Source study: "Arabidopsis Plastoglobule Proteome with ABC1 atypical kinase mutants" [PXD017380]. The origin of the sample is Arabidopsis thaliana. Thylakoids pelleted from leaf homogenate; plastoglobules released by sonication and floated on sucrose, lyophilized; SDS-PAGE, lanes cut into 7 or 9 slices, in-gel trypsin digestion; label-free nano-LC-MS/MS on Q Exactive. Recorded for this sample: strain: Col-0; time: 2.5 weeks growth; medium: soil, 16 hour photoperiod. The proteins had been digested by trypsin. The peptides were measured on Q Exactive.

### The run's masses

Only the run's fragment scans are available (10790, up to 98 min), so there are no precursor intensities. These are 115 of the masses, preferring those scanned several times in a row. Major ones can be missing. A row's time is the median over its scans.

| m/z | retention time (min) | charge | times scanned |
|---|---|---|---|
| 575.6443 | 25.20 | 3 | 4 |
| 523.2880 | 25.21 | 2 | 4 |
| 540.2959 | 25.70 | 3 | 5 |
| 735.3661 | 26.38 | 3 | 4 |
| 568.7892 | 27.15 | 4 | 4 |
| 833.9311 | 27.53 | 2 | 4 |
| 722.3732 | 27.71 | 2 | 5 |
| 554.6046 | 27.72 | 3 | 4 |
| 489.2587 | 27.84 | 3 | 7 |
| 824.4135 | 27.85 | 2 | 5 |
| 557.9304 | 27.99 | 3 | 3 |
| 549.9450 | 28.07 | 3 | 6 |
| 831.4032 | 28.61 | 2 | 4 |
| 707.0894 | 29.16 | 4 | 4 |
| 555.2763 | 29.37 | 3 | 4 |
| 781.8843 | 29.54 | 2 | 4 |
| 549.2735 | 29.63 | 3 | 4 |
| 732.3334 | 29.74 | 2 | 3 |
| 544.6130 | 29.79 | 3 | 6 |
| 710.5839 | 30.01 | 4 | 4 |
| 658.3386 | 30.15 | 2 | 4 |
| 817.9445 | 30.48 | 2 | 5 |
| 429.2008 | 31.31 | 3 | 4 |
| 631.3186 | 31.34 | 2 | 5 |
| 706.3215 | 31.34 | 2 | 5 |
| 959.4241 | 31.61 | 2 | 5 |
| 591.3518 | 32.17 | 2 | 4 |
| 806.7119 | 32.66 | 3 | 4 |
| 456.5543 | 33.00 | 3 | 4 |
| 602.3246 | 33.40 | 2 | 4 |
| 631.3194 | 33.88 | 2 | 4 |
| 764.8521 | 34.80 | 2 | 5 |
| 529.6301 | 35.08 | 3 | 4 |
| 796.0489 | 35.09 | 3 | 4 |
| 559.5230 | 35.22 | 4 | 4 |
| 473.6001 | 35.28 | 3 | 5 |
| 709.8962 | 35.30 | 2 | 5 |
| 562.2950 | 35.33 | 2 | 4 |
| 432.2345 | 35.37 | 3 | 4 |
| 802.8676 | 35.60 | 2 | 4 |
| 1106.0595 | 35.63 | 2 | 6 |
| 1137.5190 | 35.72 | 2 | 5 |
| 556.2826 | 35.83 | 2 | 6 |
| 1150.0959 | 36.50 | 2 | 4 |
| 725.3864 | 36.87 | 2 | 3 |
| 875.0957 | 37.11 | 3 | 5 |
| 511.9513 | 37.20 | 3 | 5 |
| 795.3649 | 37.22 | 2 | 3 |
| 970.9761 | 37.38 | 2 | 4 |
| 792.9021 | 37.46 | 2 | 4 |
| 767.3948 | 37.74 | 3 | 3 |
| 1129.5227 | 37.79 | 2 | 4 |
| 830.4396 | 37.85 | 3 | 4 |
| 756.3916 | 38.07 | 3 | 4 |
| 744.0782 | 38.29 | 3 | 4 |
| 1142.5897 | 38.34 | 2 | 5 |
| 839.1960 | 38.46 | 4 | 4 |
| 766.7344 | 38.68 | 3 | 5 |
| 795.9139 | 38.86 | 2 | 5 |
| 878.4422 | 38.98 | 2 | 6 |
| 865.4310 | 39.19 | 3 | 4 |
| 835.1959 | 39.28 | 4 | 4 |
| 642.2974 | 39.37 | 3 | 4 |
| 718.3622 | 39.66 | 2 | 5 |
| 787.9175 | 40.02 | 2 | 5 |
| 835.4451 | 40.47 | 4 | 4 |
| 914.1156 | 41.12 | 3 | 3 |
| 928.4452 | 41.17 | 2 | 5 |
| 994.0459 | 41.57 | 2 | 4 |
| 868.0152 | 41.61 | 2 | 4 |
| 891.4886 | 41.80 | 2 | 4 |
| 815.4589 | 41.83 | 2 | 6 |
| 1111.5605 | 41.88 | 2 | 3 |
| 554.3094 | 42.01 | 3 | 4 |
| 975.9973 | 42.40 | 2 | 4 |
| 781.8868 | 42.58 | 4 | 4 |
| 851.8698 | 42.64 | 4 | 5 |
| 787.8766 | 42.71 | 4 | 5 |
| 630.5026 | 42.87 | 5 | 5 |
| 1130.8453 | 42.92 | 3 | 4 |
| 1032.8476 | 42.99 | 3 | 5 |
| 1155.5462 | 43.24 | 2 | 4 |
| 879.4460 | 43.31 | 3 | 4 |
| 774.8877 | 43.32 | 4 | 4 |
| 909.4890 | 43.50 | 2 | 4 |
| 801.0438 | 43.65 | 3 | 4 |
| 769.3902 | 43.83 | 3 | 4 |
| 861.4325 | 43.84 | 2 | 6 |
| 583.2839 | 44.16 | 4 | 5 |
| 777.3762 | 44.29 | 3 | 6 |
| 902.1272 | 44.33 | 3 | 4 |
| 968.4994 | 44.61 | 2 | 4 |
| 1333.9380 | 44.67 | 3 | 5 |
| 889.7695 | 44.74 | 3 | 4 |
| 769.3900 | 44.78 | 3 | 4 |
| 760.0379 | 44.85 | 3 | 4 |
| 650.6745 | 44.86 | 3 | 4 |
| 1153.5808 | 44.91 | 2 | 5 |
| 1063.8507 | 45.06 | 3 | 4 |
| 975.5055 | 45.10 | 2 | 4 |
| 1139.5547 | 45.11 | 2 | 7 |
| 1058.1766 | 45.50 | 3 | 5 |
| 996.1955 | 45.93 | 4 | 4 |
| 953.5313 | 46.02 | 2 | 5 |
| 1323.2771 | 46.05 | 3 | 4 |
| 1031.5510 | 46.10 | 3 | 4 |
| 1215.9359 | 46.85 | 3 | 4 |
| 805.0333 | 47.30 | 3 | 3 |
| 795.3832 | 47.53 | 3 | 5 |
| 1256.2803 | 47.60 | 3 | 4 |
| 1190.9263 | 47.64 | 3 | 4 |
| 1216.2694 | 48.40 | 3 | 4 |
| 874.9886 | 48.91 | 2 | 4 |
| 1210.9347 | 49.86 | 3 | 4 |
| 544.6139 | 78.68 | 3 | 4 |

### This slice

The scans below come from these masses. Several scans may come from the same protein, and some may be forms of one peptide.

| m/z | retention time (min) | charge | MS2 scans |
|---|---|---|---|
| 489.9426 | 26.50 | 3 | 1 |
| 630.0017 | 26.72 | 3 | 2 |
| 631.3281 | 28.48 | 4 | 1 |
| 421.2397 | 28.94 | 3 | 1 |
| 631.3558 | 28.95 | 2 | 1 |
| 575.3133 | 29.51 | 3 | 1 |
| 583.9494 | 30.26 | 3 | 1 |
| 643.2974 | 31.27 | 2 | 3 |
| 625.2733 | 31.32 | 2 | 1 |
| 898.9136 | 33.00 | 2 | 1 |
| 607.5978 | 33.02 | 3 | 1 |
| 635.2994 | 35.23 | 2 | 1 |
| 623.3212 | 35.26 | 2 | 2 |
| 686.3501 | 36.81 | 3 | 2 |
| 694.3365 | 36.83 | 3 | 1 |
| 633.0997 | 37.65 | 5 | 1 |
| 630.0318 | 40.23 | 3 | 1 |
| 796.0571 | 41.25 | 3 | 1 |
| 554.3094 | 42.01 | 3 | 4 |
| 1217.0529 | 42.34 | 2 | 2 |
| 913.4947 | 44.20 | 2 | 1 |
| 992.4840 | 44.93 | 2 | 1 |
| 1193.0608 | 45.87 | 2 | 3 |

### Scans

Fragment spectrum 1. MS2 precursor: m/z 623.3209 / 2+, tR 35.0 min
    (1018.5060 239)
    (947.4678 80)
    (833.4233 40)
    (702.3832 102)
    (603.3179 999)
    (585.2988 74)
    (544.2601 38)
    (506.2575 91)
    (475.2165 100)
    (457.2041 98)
Explained peaks:
603.3179	y5
1018.5060	y9
702.3832	y6
506.2575	y4
947.4678	y8
585.2988	y5-H2O
833.4233	y7
544.2601	b5
Peptide call: NIANMVPPFDK (prob. 0.99)
From: Beta carbonic anhydrase 1, chloroplastic (BCA1, P27140) (or a close relative)

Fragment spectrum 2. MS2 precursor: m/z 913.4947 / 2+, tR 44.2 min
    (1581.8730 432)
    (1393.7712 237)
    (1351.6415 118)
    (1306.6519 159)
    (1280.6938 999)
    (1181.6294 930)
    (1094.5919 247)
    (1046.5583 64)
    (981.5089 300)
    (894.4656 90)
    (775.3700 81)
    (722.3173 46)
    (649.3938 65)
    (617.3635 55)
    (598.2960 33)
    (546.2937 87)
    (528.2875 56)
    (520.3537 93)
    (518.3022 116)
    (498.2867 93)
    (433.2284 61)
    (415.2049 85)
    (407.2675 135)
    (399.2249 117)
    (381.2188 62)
Explained peaks:
1280.6938	y11
1181.6294	y10
1581.8730	y14
981.5089	y8
1094.5919	y9
1393.7712	y12
1306.6519	b12
407.2675	y3
399.2249	internal PSTL
518.3022	a5
520.3537	y4
894.4656	y7
546.2937	b5
415.2049	b4-H2O
649.3938	y5
1046.5583	b10
528.2875	b5-H2O
Peptide call: FPSTLVSLSNMEIFIK (prob. 0.99)
From: Probable plastid-lipid-associated protein 9, chloroplastic (PAP9, Q9M2P7)

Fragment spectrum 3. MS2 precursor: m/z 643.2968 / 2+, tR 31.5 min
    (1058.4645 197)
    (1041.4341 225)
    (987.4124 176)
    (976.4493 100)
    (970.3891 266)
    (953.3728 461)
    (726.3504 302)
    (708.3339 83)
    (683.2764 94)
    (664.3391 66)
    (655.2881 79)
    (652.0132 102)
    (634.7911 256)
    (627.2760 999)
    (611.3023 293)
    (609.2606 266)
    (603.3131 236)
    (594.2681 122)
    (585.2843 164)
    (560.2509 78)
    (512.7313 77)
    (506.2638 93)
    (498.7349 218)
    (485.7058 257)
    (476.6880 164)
Explained peaks: no ion series assigned
Peptide call: unidentified

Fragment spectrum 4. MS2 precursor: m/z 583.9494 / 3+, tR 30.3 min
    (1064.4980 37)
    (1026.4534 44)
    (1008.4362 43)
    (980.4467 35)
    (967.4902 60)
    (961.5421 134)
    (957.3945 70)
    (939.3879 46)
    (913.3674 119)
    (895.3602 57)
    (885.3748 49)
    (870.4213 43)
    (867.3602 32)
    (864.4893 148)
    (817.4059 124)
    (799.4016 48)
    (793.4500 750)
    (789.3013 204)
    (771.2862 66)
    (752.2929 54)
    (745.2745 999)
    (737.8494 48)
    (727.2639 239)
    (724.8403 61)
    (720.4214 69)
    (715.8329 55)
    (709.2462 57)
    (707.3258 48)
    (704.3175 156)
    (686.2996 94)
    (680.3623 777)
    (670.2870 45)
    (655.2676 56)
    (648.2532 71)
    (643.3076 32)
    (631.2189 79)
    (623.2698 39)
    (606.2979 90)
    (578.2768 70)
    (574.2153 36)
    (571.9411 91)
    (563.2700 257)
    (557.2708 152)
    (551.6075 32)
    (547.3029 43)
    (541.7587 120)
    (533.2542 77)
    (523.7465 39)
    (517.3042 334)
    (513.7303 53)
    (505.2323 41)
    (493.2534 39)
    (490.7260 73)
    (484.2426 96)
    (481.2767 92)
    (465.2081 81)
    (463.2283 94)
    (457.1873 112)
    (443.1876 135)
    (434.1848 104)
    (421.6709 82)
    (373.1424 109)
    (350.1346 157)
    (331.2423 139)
Explained peaks:
680.3623	y6
793.4500	y7
517.3042	y5
789.3013	b6
350.1346	internal YGE
864.4893	y8
331.2423	y3
961.5421	y9
481.2767	y9++
578.2768	precursor-NH3+++
957.3945	b8
771.2862	b6-H2O
939.3879	b8-H2O
574.2153	b4
Peptide call: EKYETNPALYGELAK with an aluminium ion in place of three protons (+23.958 Da); the site is not settled (prob. 0.40)
From: Beta carbonic anhydrase 1, chloroplastic (BCA1, P27140) (or a close relative), if the peptide is right

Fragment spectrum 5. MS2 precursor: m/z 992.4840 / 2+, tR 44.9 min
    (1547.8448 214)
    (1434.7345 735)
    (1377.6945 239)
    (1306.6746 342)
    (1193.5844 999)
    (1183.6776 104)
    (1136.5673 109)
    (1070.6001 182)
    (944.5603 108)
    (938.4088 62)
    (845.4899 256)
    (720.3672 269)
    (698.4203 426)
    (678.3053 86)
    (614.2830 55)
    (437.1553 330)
Explained peaks:
1193.5844	b9
1306.6746	b10
678.3053	y6
938.4088	y8
Peptide call: VYEENRRVM(+15.99)LEEADSK (prob. 0.60)
From: Putative 1-phosphatidylinositol-3-phosphate 5-kinase FAB1D (FAB1D, Q9XID0), if the peptide is right

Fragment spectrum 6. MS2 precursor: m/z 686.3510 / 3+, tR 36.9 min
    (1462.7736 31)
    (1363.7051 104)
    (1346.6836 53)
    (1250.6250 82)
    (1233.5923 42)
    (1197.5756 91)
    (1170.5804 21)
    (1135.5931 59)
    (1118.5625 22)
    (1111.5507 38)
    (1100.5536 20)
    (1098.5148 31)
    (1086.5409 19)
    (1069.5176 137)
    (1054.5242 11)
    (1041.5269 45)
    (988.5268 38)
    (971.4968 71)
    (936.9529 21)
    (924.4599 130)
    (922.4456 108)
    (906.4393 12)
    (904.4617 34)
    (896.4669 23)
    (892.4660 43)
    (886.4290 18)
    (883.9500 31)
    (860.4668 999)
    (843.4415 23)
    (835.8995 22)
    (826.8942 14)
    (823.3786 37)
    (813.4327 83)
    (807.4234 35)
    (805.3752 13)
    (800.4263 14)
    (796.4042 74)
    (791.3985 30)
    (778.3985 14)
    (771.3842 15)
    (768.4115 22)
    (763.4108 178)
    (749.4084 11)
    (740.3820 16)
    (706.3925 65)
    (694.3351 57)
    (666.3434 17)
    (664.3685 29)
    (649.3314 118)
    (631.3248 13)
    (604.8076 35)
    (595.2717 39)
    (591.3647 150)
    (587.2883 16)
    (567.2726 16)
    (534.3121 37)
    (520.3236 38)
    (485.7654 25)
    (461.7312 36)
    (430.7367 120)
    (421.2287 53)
Explained peaks:
860.4668	y8
763.4108	y7
591.3647	y5
1069.5176	b9
430.7367	y8++
649.3314	internal PSHVLD
922.4456	b8
1363.7051	y12
1197.5756	b10
1250.6250	y11
971.4968	y9-NH3
706.3925	y6
1135.5931	y10
694.3351	b6
1346.6836	y12-NH3
1041.5269	a9
892.4660	y16++
1233.5923	y11-NH3
595.2717	b5
988.5268	y9
520.3236	y4
461.7312	b8++
807.4234	b7
1462.7736	y13
883.9500	y16-NH3++
485.7654	y9-H2O++
843.4415	y8-NH3
1118.5625	y10-NH3
666.3434	a6
567.2726	a5
587.2883	internal PGDAFV
800.4263	y14++
Peptide call: VC[+71.0371]PSHVLDFQPGDAFVVR (prob. 0.90)
From: Beta carbonic anhydrase 1, chloroplastic (BCA1, P27140)

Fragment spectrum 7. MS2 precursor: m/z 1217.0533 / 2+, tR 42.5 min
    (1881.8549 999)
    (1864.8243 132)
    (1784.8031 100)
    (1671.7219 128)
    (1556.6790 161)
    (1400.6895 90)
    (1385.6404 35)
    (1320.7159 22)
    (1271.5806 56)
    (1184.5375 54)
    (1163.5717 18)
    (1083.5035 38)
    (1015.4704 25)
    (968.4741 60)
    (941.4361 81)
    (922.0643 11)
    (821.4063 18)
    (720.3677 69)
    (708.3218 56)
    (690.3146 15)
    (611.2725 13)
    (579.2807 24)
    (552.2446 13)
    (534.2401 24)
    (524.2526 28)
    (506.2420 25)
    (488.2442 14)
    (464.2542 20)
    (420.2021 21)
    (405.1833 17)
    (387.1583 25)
Explained peaks:
1881.8549	y16
1556.6790	y13
1864.8243	y16-NH3
1671.7219	y14
1784.8031	y15
941.4361	y16++
968.4741	y7
708.3218	y5
1271.5806	y10
1184.5375	y9
1083.5035	y8
1385.6404	y11
524.2526	a5
534.2401	b5-H2O
579.2807	y4
464.2542	y3
821.4063	y6
405.1833	b4
690.3146	y5-H2O
552.2446	b5
Peptide call: GLM(+15.99)SFPLDGNNSTDFIEDW(+31.99)VK (prob. 0.90)
From: Beta carbonic anhydrase 1, chloroplastic (BCA1, P27140) (or a close relative)

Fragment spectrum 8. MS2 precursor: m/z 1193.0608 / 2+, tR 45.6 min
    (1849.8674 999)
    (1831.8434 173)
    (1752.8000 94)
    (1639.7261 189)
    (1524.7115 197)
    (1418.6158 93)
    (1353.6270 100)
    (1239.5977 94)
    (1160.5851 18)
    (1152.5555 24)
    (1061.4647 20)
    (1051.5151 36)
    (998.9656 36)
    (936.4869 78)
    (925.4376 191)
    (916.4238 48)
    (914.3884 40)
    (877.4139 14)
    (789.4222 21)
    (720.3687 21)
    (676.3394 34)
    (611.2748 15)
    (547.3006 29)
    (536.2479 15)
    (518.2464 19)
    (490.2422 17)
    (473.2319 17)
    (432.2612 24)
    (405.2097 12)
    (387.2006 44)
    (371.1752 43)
Explained peaks:
1849.8674	y16
1524.7115	y13
925.4376	y16++
1639.7261	y14
1831.8434	y16-H2O
1353.6270	y11
1752.8000	y15
1239.5977	y10
936.4869	y7
916.4238	y16-H2O++
371.1752	b4-H2O
1051.5151	y8
998.9656	y17++
676.3394	y5
1152.5555	y9
432.2612	y3
789.4222	y6
518.2464	b5-H2O
536.2479	b5
Peptide call: GLMSFPLDGNNSTDFIEDWVK (prob. 0.99)
From: Beta carbonic anhydrase 1, chloroplastic (BCA1, P27140) (or a close relative)

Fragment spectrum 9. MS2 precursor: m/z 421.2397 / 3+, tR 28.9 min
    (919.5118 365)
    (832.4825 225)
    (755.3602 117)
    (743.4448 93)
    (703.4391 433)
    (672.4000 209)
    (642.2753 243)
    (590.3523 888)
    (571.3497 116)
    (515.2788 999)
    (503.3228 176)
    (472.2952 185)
Explained peaks:
515.2788	y9-H2O++
590.3523	y5
703.4391	y6
919.5118	y8
832.4825	y7
503.3228	y4
Peptide call: TIQSEISDLKK (prob. 0.99)
From: AT3g61870/F21F14_40 (F21F14.40, Q9M277)

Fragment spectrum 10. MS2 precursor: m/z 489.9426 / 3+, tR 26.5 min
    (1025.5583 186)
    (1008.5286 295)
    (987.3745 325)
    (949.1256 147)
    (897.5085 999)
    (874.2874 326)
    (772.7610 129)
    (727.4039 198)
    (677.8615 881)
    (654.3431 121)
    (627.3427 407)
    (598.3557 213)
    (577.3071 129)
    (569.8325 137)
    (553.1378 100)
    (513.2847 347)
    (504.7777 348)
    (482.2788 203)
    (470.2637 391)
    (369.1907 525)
Explained peaks:
897.5085	y8
677.8615	y12++
627.3427	y11++
470.2637	y4
504.7777	y9-NH3++
513.2847	y9++
1008.5286	y9-NH3
598.3557	y5
727.4039	y6
1025.5583	y9
569.8325	y10++
Peptide call: ITDIQGIEKPEPK (prob. 0.99)
From: Large ribosomal subunit protein bL21m (RPL21M, Q8L9A0)

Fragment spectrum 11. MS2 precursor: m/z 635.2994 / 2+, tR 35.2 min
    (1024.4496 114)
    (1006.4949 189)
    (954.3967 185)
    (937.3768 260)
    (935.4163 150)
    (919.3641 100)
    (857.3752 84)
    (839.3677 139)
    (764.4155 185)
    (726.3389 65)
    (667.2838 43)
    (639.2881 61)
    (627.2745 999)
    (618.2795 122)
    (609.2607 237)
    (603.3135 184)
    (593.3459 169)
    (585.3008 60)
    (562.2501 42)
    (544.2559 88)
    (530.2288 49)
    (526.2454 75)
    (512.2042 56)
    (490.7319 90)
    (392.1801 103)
Explained peaks:
627.2745	y5
609.2607	y5-H2O
954.3967	y8-NH3
839.3677	y7-H2O
1024.4496	y9-H2O
544.2559	b5
857.3752	y7
526.2454	b5-H2O
726.3389	y6
512.2042	y4-H2O
530.2288	y4
Peptide call: NIANMVPPFDK + an aluminium ion in place of three protons (+23.958 Da) (site open) (prob. 0.40)
From: Beta carbonic anhydrase 1, chloroplastic (BCA1, P27140) (or a close relative), if the peptide is right

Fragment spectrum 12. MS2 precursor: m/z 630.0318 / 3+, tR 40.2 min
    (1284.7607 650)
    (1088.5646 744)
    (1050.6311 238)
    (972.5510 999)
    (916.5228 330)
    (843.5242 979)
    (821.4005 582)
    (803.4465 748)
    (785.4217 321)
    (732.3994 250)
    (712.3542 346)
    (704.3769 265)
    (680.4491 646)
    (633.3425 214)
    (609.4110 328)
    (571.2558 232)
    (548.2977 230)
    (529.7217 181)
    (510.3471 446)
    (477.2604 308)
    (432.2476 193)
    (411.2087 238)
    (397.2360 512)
Explained peaks:
972.5510	y8
843.5242	y7
803.4465	b9
680.4491	y6
510.3471	y4
916.5228	b10
609.4110	y5
785.4217	b9-H2O
732.3994	b8
Peptide call: VKYGGVGAAIEYAVLHLK (prob. 0.90)
From: Beta carbonic anhydrase 1, chloroplastic (BCA1, P27140)

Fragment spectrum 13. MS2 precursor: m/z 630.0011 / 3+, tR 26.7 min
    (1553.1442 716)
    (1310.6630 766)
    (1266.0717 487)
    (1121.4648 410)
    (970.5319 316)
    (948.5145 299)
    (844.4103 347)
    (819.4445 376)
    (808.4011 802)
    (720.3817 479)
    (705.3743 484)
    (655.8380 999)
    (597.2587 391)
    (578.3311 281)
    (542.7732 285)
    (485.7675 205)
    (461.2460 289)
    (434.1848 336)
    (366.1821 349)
Explained peaks:
655.8380	y11++
1310.6630	y11
705.3743	y12++
720.3817	y6
819.4445	y7
366.1821	b3
461.2460	b4-H2O
578.3311	b5
Peptide call: EHVLVPEHQVLTTEEK (prob. 0.90)
From: DNA-directed RNA polymerases II and IV subunit 5A (NRPB5A, O81098)

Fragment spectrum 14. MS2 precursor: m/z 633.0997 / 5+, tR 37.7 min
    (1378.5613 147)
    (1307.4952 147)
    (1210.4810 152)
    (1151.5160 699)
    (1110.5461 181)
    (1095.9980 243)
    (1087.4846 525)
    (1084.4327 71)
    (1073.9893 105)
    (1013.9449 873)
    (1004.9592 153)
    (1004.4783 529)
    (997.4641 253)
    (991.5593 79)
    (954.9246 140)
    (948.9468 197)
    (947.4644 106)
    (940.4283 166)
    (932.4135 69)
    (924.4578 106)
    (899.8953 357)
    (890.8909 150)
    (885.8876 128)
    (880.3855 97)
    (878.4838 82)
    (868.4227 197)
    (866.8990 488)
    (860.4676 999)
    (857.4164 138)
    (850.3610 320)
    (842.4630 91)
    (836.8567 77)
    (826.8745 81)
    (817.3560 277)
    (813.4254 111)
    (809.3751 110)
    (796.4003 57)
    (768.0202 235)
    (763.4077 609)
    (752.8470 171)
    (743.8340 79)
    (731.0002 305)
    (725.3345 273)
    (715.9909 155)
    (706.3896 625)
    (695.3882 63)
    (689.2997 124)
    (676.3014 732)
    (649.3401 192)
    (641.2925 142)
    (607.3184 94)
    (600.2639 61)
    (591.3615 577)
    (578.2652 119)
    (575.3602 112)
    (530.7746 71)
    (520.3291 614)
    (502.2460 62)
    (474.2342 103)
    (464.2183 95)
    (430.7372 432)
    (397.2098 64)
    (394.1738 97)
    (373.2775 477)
Relative to scan 6, the neutral mass is about 1104.43 Da heavier. Recurring here: scan 6's y4, y5, y6, y7, y8 and y8++. Moved by the same mass, divided by the ion's charge: scan 6's b8++ to 1013.9449 (b18++ here).
Explained peaks:
860.4676	y8
1013.9449	b18++
676.3014	b18+++
1151.5160	b20++
706.3896	y6
520.3291	y4
763.4077	y7
591.3615	y5
1087.4846	b19++
430.7372	y8++
899.8953	b16++
850.3610	b15++
725.3345	b19+++
768.0202	b20+++
1004.9592	b18-H2O++
890.8909	b16-H2O++
1378.5613	b12
842.4630	y8-H2O
600.2639	b16+++
Peptide call: YM[+15.9949]VFACSDSRVCPSHVLDFQPGDAFVVR (prob. 0.75); alternatively YMVFACSDSRVCPSH[+15.9949]VLDFQPGDAFVVR (prob. 0.10)
The site of the modification is ambiguous.
From: Beta carbonic anhydrase 1, chloroplastic (BCA1, P27140)

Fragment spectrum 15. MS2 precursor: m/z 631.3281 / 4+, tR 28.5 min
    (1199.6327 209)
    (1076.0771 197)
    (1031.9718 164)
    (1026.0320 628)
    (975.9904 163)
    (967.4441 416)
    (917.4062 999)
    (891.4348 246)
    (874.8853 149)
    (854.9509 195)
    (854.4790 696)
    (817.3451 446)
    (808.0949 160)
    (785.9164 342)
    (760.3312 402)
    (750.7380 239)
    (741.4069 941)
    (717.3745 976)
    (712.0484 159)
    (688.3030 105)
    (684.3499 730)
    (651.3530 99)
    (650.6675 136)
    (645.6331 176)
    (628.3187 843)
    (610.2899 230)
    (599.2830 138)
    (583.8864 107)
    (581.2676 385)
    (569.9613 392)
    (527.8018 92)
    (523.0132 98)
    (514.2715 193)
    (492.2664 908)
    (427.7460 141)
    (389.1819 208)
Explained peaks:
717.3745	y19+++
741.4069	y6
628.3187	y5
684.3499	y18+++
854.4790	y7
1026.0320	y18++
569.9613	y15+++
785.9164	y14++
891.4348	b17++
514.2715	y4
427.7460	y7++
650.6675	y17+++
527.8018	y9++
Peptide call: TGDVVTIEHKEDGSSLLINHTTR (prob. 0.90)
From: 3-isopropylmalate dehydratase small subunit 3 (SSU3, Q9LYT7)

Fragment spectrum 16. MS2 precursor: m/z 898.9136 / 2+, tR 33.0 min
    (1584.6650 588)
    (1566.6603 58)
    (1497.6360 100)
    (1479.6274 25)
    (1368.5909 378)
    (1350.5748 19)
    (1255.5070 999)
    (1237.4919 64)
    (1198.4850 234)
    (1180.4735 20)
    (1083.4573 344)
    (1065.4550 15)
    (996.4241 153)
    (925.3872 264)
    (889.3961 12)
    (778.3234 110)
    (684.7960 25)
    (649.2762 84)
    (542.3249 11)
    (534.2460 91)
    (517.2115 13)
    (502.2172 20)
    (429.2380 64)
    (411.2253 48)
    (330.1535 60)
Explained peaks:
1255.5070	y11
1584.6650	y14
1368.5909	y12
1083.4573	y9
925.3872	y7
1198.4850	y10
996.4241	y8
778.3234	y6
1497.6360	y13
534.2460	y4
649.2762	y5
1237.4919	y11-H2O
429.2380	b4
1566.6603	y14-H2O
411.2253	b4-H2O
1479.6274	y13-H2O
684.7960	y12++
1180.4735	y10-H2O
1350.5748	y12-H2O
1065.4550	y9-H2O
542.3249	b5
Peptide call: VISELGDSAFEDQC[+71.0371]GR (prob. 0.90)
From: Beta carbonic anhydrase 1, chloroplastic (BCA1, P27140)

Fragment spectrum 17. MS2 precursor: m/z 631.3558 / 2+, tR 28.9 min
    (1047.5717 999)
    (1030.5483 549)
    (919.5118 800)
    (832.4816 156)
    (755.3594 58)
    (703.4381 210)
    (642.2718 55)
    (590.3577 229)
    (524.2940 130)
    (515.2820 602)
The same neutral mass as scan 9, in a different charge state and at about the same time. Shared peaks include scan 9's y5, y6, y7 and y8.
Explained peaks:
1047.5717	y9
919.5118	y8
515.2820	y9-H2O++
1030.5483	y9-NH3
590.3577	y5
703.4381	y6
832.4816	y7
524.2940	y9++
Peptide call: TIQSEISDLKK (prob. 0.99)
From: AT3g61870/F21F14_40 (F21F14.40, Q9M277)

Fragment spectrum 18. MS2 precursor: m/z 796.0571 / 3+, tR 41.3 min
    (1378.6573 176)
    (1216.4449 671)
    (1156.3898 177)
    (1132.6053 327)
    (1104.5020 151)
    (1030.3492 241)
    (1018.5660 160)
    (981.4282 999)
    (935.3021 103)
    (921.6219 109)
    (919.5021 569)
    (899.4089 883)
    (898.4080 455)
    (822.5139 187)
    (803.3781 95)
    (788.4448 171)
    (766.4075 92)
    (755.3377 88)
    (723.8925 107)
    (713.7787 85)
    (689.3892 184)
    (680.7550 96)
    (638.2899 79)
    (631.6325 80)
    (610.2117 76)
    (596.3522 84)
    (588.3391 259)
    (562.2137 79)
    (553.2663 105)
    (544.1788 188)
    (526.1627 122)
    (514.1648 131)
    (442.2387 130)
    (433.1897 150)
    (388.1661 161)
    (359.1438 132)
Explained peaks: no ion series assigned
Peptide call: unassigned

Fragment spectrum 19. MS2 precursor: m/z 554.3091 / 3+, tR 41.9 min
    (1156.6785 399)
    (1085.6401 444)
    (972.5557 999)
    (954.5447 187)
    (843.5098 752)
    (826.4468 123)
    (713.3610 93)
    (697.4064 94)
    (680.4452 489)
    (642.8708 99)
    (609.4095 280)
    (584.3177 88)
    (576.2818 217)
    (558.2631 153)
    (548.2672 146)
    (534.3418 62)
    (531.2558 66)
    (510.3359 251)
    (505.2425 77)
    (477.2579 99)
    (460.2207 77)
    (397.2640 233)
Compared with scan 12, the neutral mass is about 227.17 Da lighter. The peaks in common include that scan's y4, y5, y6, y7 and y8. Moved by the same mass: that scan's b8 to 505.2425 (b6 here), b9 to 576.2818 (b7 here).
Explained peaks:
972.5557	y8
843.5098	y7
680.4452	y6
1085.6401	y9
1156.6785	y10
609.4095	y5
510.3359	y4
576.2818	b7
954.5447	y8-H2O
558.2631	b7-H2O
642.8708	y12++
505.2425	b6
Peptide call: YGGVGAAIEYAVLHLK (prob. 0.99)
From: Beta carbonic anhydrase 1, chloroplastic (BCA1, P27140)

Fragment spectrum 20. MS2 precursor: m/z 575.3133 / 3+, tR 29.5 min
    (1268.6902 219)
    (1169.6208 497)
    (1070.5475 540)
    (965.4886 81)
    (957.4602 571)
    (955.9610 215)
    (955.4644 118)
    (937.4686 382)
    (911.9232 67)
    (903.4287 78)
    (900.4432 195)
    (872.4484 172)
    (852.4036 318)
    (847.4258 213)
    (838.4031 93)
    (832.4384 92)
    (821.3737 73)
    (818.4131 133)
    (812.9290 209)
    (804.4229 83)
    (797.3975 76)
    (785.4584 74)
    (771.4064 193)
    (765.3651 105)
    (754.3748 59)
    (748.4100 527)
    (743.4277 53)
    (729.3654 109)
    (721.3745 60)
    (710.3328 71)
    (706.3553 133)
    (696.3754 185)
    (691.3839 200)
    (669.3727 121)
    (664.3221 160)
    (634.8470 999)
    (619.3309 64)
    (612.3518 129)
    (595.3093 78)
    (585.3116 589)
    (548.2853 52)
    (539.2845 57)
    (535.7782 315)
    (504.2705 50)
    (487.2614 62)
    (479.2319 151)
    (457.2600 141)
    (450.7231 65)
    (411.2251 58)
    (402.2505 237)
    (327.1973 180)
Explained peaks:
634.8470	y13++
585.3116	y12++
957.4602	y10
1070.5475	y11
748.4100	y15++
1169.6208	y12
535.7782	y11++
1268.6902	y13
812.9290	y16++
691.3839	y14++
900.4432	y9
479.2319	y10++
804.4229	y16-NH3++
450.7231	y9++
Peptide call: VENIVVIGHSAC[+71.0371]GGIKG (prob. 0.90)
From: Beta carbonic anhydrase 1, chloroplastic (BCA1, P27140) (or a close relative)

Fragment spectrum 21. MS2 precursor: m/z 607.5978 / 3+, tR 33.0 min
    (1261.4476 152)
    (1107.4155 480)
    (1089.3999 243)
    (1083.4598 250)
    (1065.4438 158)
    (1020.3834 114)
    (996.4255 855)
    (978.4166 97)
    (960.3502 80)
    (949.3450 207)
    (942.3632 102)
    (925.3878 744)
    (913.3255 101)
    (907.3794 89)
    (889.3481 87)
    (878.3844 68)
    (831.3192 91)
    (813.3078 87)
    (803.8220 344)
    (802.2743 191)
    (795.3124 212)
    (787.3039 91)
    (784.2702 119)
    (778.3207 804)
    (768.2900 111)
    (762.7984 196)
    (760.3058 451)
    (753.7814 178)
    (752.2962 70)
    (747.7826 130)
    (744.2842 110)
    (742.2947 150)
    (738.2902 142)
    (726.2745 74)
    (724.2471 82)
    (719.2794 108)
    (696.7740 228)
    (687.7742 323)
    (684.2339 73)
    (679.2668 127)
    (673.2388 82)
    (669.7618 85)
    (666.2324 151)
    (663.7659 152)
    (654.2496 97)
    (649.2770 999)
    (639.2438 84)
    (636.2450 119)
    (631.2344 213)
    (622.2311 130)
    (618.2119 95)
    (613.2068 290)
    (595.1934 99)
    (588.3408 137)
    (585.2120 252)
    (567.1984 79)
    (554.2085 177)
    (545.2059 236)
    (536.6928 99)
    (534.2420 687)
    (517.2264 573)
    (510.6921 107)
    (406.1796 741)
Explained peaks:
649.2770	y5
406.1796	y3
534.2420	y4
517.2264	y4-NH3
1107.4155	y9
687.7742	y12-H2O++
1089.3999	y9-H2O
545.2059	y9-H2O++
696.7740	y12++
631.2344	y11-H2O++
949.3450	y7
802.2743	y6
554.2085	y9++
1261.4476	y11-H2O
784.2702	y6-H2O
1020.3834	y8
510.6921	y8++
752.2962	y13-H2O++
Peptide call: VISELGDSAFEDQC(+71.04)GR and an aluminium ion in place of three protons (+23.958 Da), position not fixed by the fragments (prob. 0.40)
From: Beta carbonic anhydrase 1, chloroplastic (BCA1, P27140), if the peptide is right

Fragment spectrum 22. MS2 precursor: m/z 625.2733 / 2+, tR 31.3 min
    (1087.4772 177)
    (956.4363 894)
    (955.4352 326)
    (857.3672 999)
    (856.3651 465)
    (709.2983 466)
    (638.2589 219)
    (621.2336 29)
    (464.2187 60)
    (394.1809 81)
Explained peaks:
709.2983	y6
856.3651	y7
955.4352	y8
638.2589	y5
394.1809	b3
621.2336	y5-NH3
Peptide call: YMVFAC[+71.0371]SDSR (prob. 0.90)
From: Beta carbonic anhydrase 1, chloroplastic (BCA1, P27140) (or a close relative)

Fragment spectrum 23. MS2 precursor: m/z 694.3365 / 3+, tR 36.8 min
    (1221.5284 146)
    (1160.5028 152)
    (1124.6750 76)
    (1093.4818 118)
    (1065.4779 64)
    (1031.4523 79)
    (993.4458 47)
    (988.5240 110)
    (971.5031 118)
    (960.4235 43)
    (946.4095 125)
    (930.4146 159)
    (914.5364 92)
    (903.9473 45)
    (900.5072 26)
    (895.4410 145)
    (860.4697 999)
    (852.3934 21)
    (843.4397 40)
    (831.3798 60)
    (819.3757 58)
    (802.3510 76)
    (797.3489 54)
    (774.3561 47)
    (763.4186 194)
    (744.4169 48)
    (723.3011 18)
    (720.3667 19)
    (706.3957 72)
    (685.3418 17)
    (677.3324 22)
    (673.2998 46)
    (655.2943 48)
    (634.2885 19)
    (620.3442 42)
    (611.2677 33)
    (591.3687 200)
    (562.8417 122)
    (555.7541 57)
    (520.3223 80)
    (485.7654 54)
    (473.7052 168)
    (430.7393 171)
Explained peaks:
860.4697	y8
591.3687	y5
763.4186	y7
430.7393	y8++
473.7052	b8++
1221.5284	b10
895.4410	y16-H2O++
946.4095	b8
971.5031	y9-NH3
1093.4818	b9
988.5240	y9
520.3223	y4
706.3957	y6
1065.4779	a9
485.7654	y9-H2O++
843.4397	y8-NH3
611.2677	b10++
685.3418	y12-H2O++
Peptide call: VC(+71.04)PSHVLDFQPGDAFVVR plus an aluminium ion in place of three protons (+23.958 Da), site not determined (prob. 0.40)
From: Beta carbonic anhydrase 1, chloroplastic (BCA1, P27140), if the peptide is right

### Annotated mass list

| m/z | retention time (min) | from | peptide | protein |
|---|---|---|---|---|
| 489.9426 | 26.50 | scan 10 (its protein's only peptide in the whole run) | ITDIQGIEKPEPK | RPL21M (rests on one peptide) |
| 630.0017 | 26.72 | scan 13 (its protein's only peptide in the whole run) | EHVLVPEHQVLTTEEK | NRPB5A (rests on one peptide) |
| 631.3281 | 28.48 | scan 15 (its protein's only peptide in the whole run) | TGDVVTIEHKEDGSSLLINHTTR | SSU3 (rests on one peptide) |
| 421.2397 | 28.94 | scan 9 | TIQSEISDLKK | F21F14.40 |
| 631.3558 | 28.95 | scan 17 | TIQSEISDLKK | F21F14.40 |
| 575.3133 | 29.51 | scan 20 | VENIVVIGHSAC[+71.0371]GGIKG | BCA1 (or a close relative) |
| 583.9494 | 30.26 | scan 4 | EKYETNPALYGELAK with an aluminium ion in place of three protons (+23.958 Da); the site is not settled (only a guess) | BCA1 (or a close relative), if the peptide is right |
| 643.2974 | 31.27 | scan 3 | unassigned | - |
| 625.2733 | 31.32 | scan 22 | YMVFAC[+71.0371]SDSR | BCA1 (or a close relative) |
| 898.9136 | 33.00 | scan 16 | VISELGDSAFEDQC[+71.0371]GR | BCA1 |
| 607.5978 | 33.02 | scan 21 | VISELGDSAFEDQC(+71.04)GR, carrying an aluminium ion in place of three protons (+23.958 Da) at an undetermined site (only a guess) | BCA1, if the peptide is right |
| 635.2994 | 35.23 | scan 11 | NIANMVPPFDK, carrying an aluminium ion in place of three protons (+23.958 Da) at an undetermined site (only a guess) | BCA1 (or a close relative), if the peptide is right |
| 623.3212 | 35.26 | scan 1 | NIANMVPPFDK | BCA1 (or a close relative) |
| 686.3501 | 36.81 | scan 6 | VC[+71.0371]PSHVLDFQPGDAFVVR | BCA1 |
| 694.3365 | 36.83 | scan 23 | VC(+71.04)PSHVLDFQPGDAFVVR, carrying an aluminium ion in place of three protons (+23.958 Da) at an undetermined site (only a guess) | BCA1, if the peptide is right |
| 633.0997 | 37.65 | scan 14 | YM[+15.9949]VFACSDSRVCPSHVLDFQPGDAFVVR (site uncertain) | BCA1 |
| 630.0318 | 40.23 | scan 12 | VKYGGVGAAIEYAVLHLK | BCA1 |
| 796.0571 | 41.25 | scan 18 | unassigned | - |
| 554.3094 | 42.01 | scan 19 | YGGVGAAIEYAVLHLK | BCA1 |
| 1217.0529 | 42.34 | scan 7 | GLM(+15.99)SFPLDGNNSTDFIEDW(+31.99)VK | BCA1 (or a close relative) |
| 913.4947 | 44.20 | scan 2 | FPSTLVSLSNMEIFIK | PAP9 |
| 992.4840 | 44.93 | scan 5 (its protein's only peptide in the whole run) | VYEENRRVM(+15.99)LEEADSK (uncertain) | FAB1D, if the peptide is right (rests on one peptide) |
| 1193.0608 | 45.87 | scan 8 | GLMSFPLDGNNSTDFIEDWVK | BCA1 (or a close relative) |

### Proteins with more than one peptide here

- Scans 1, 6, 7, 8, 12, 14, 16, 19, 20 and 22: 9 peptides of Beta carbonic anhydrase 1, chloroplastic (BCA1, P27140). These scans cover residues 162-255 and 264-279 of its 347 residues. 4 of the peptides could also come from a close relative. Scans 4, 11, 21 and 23 may belong here too.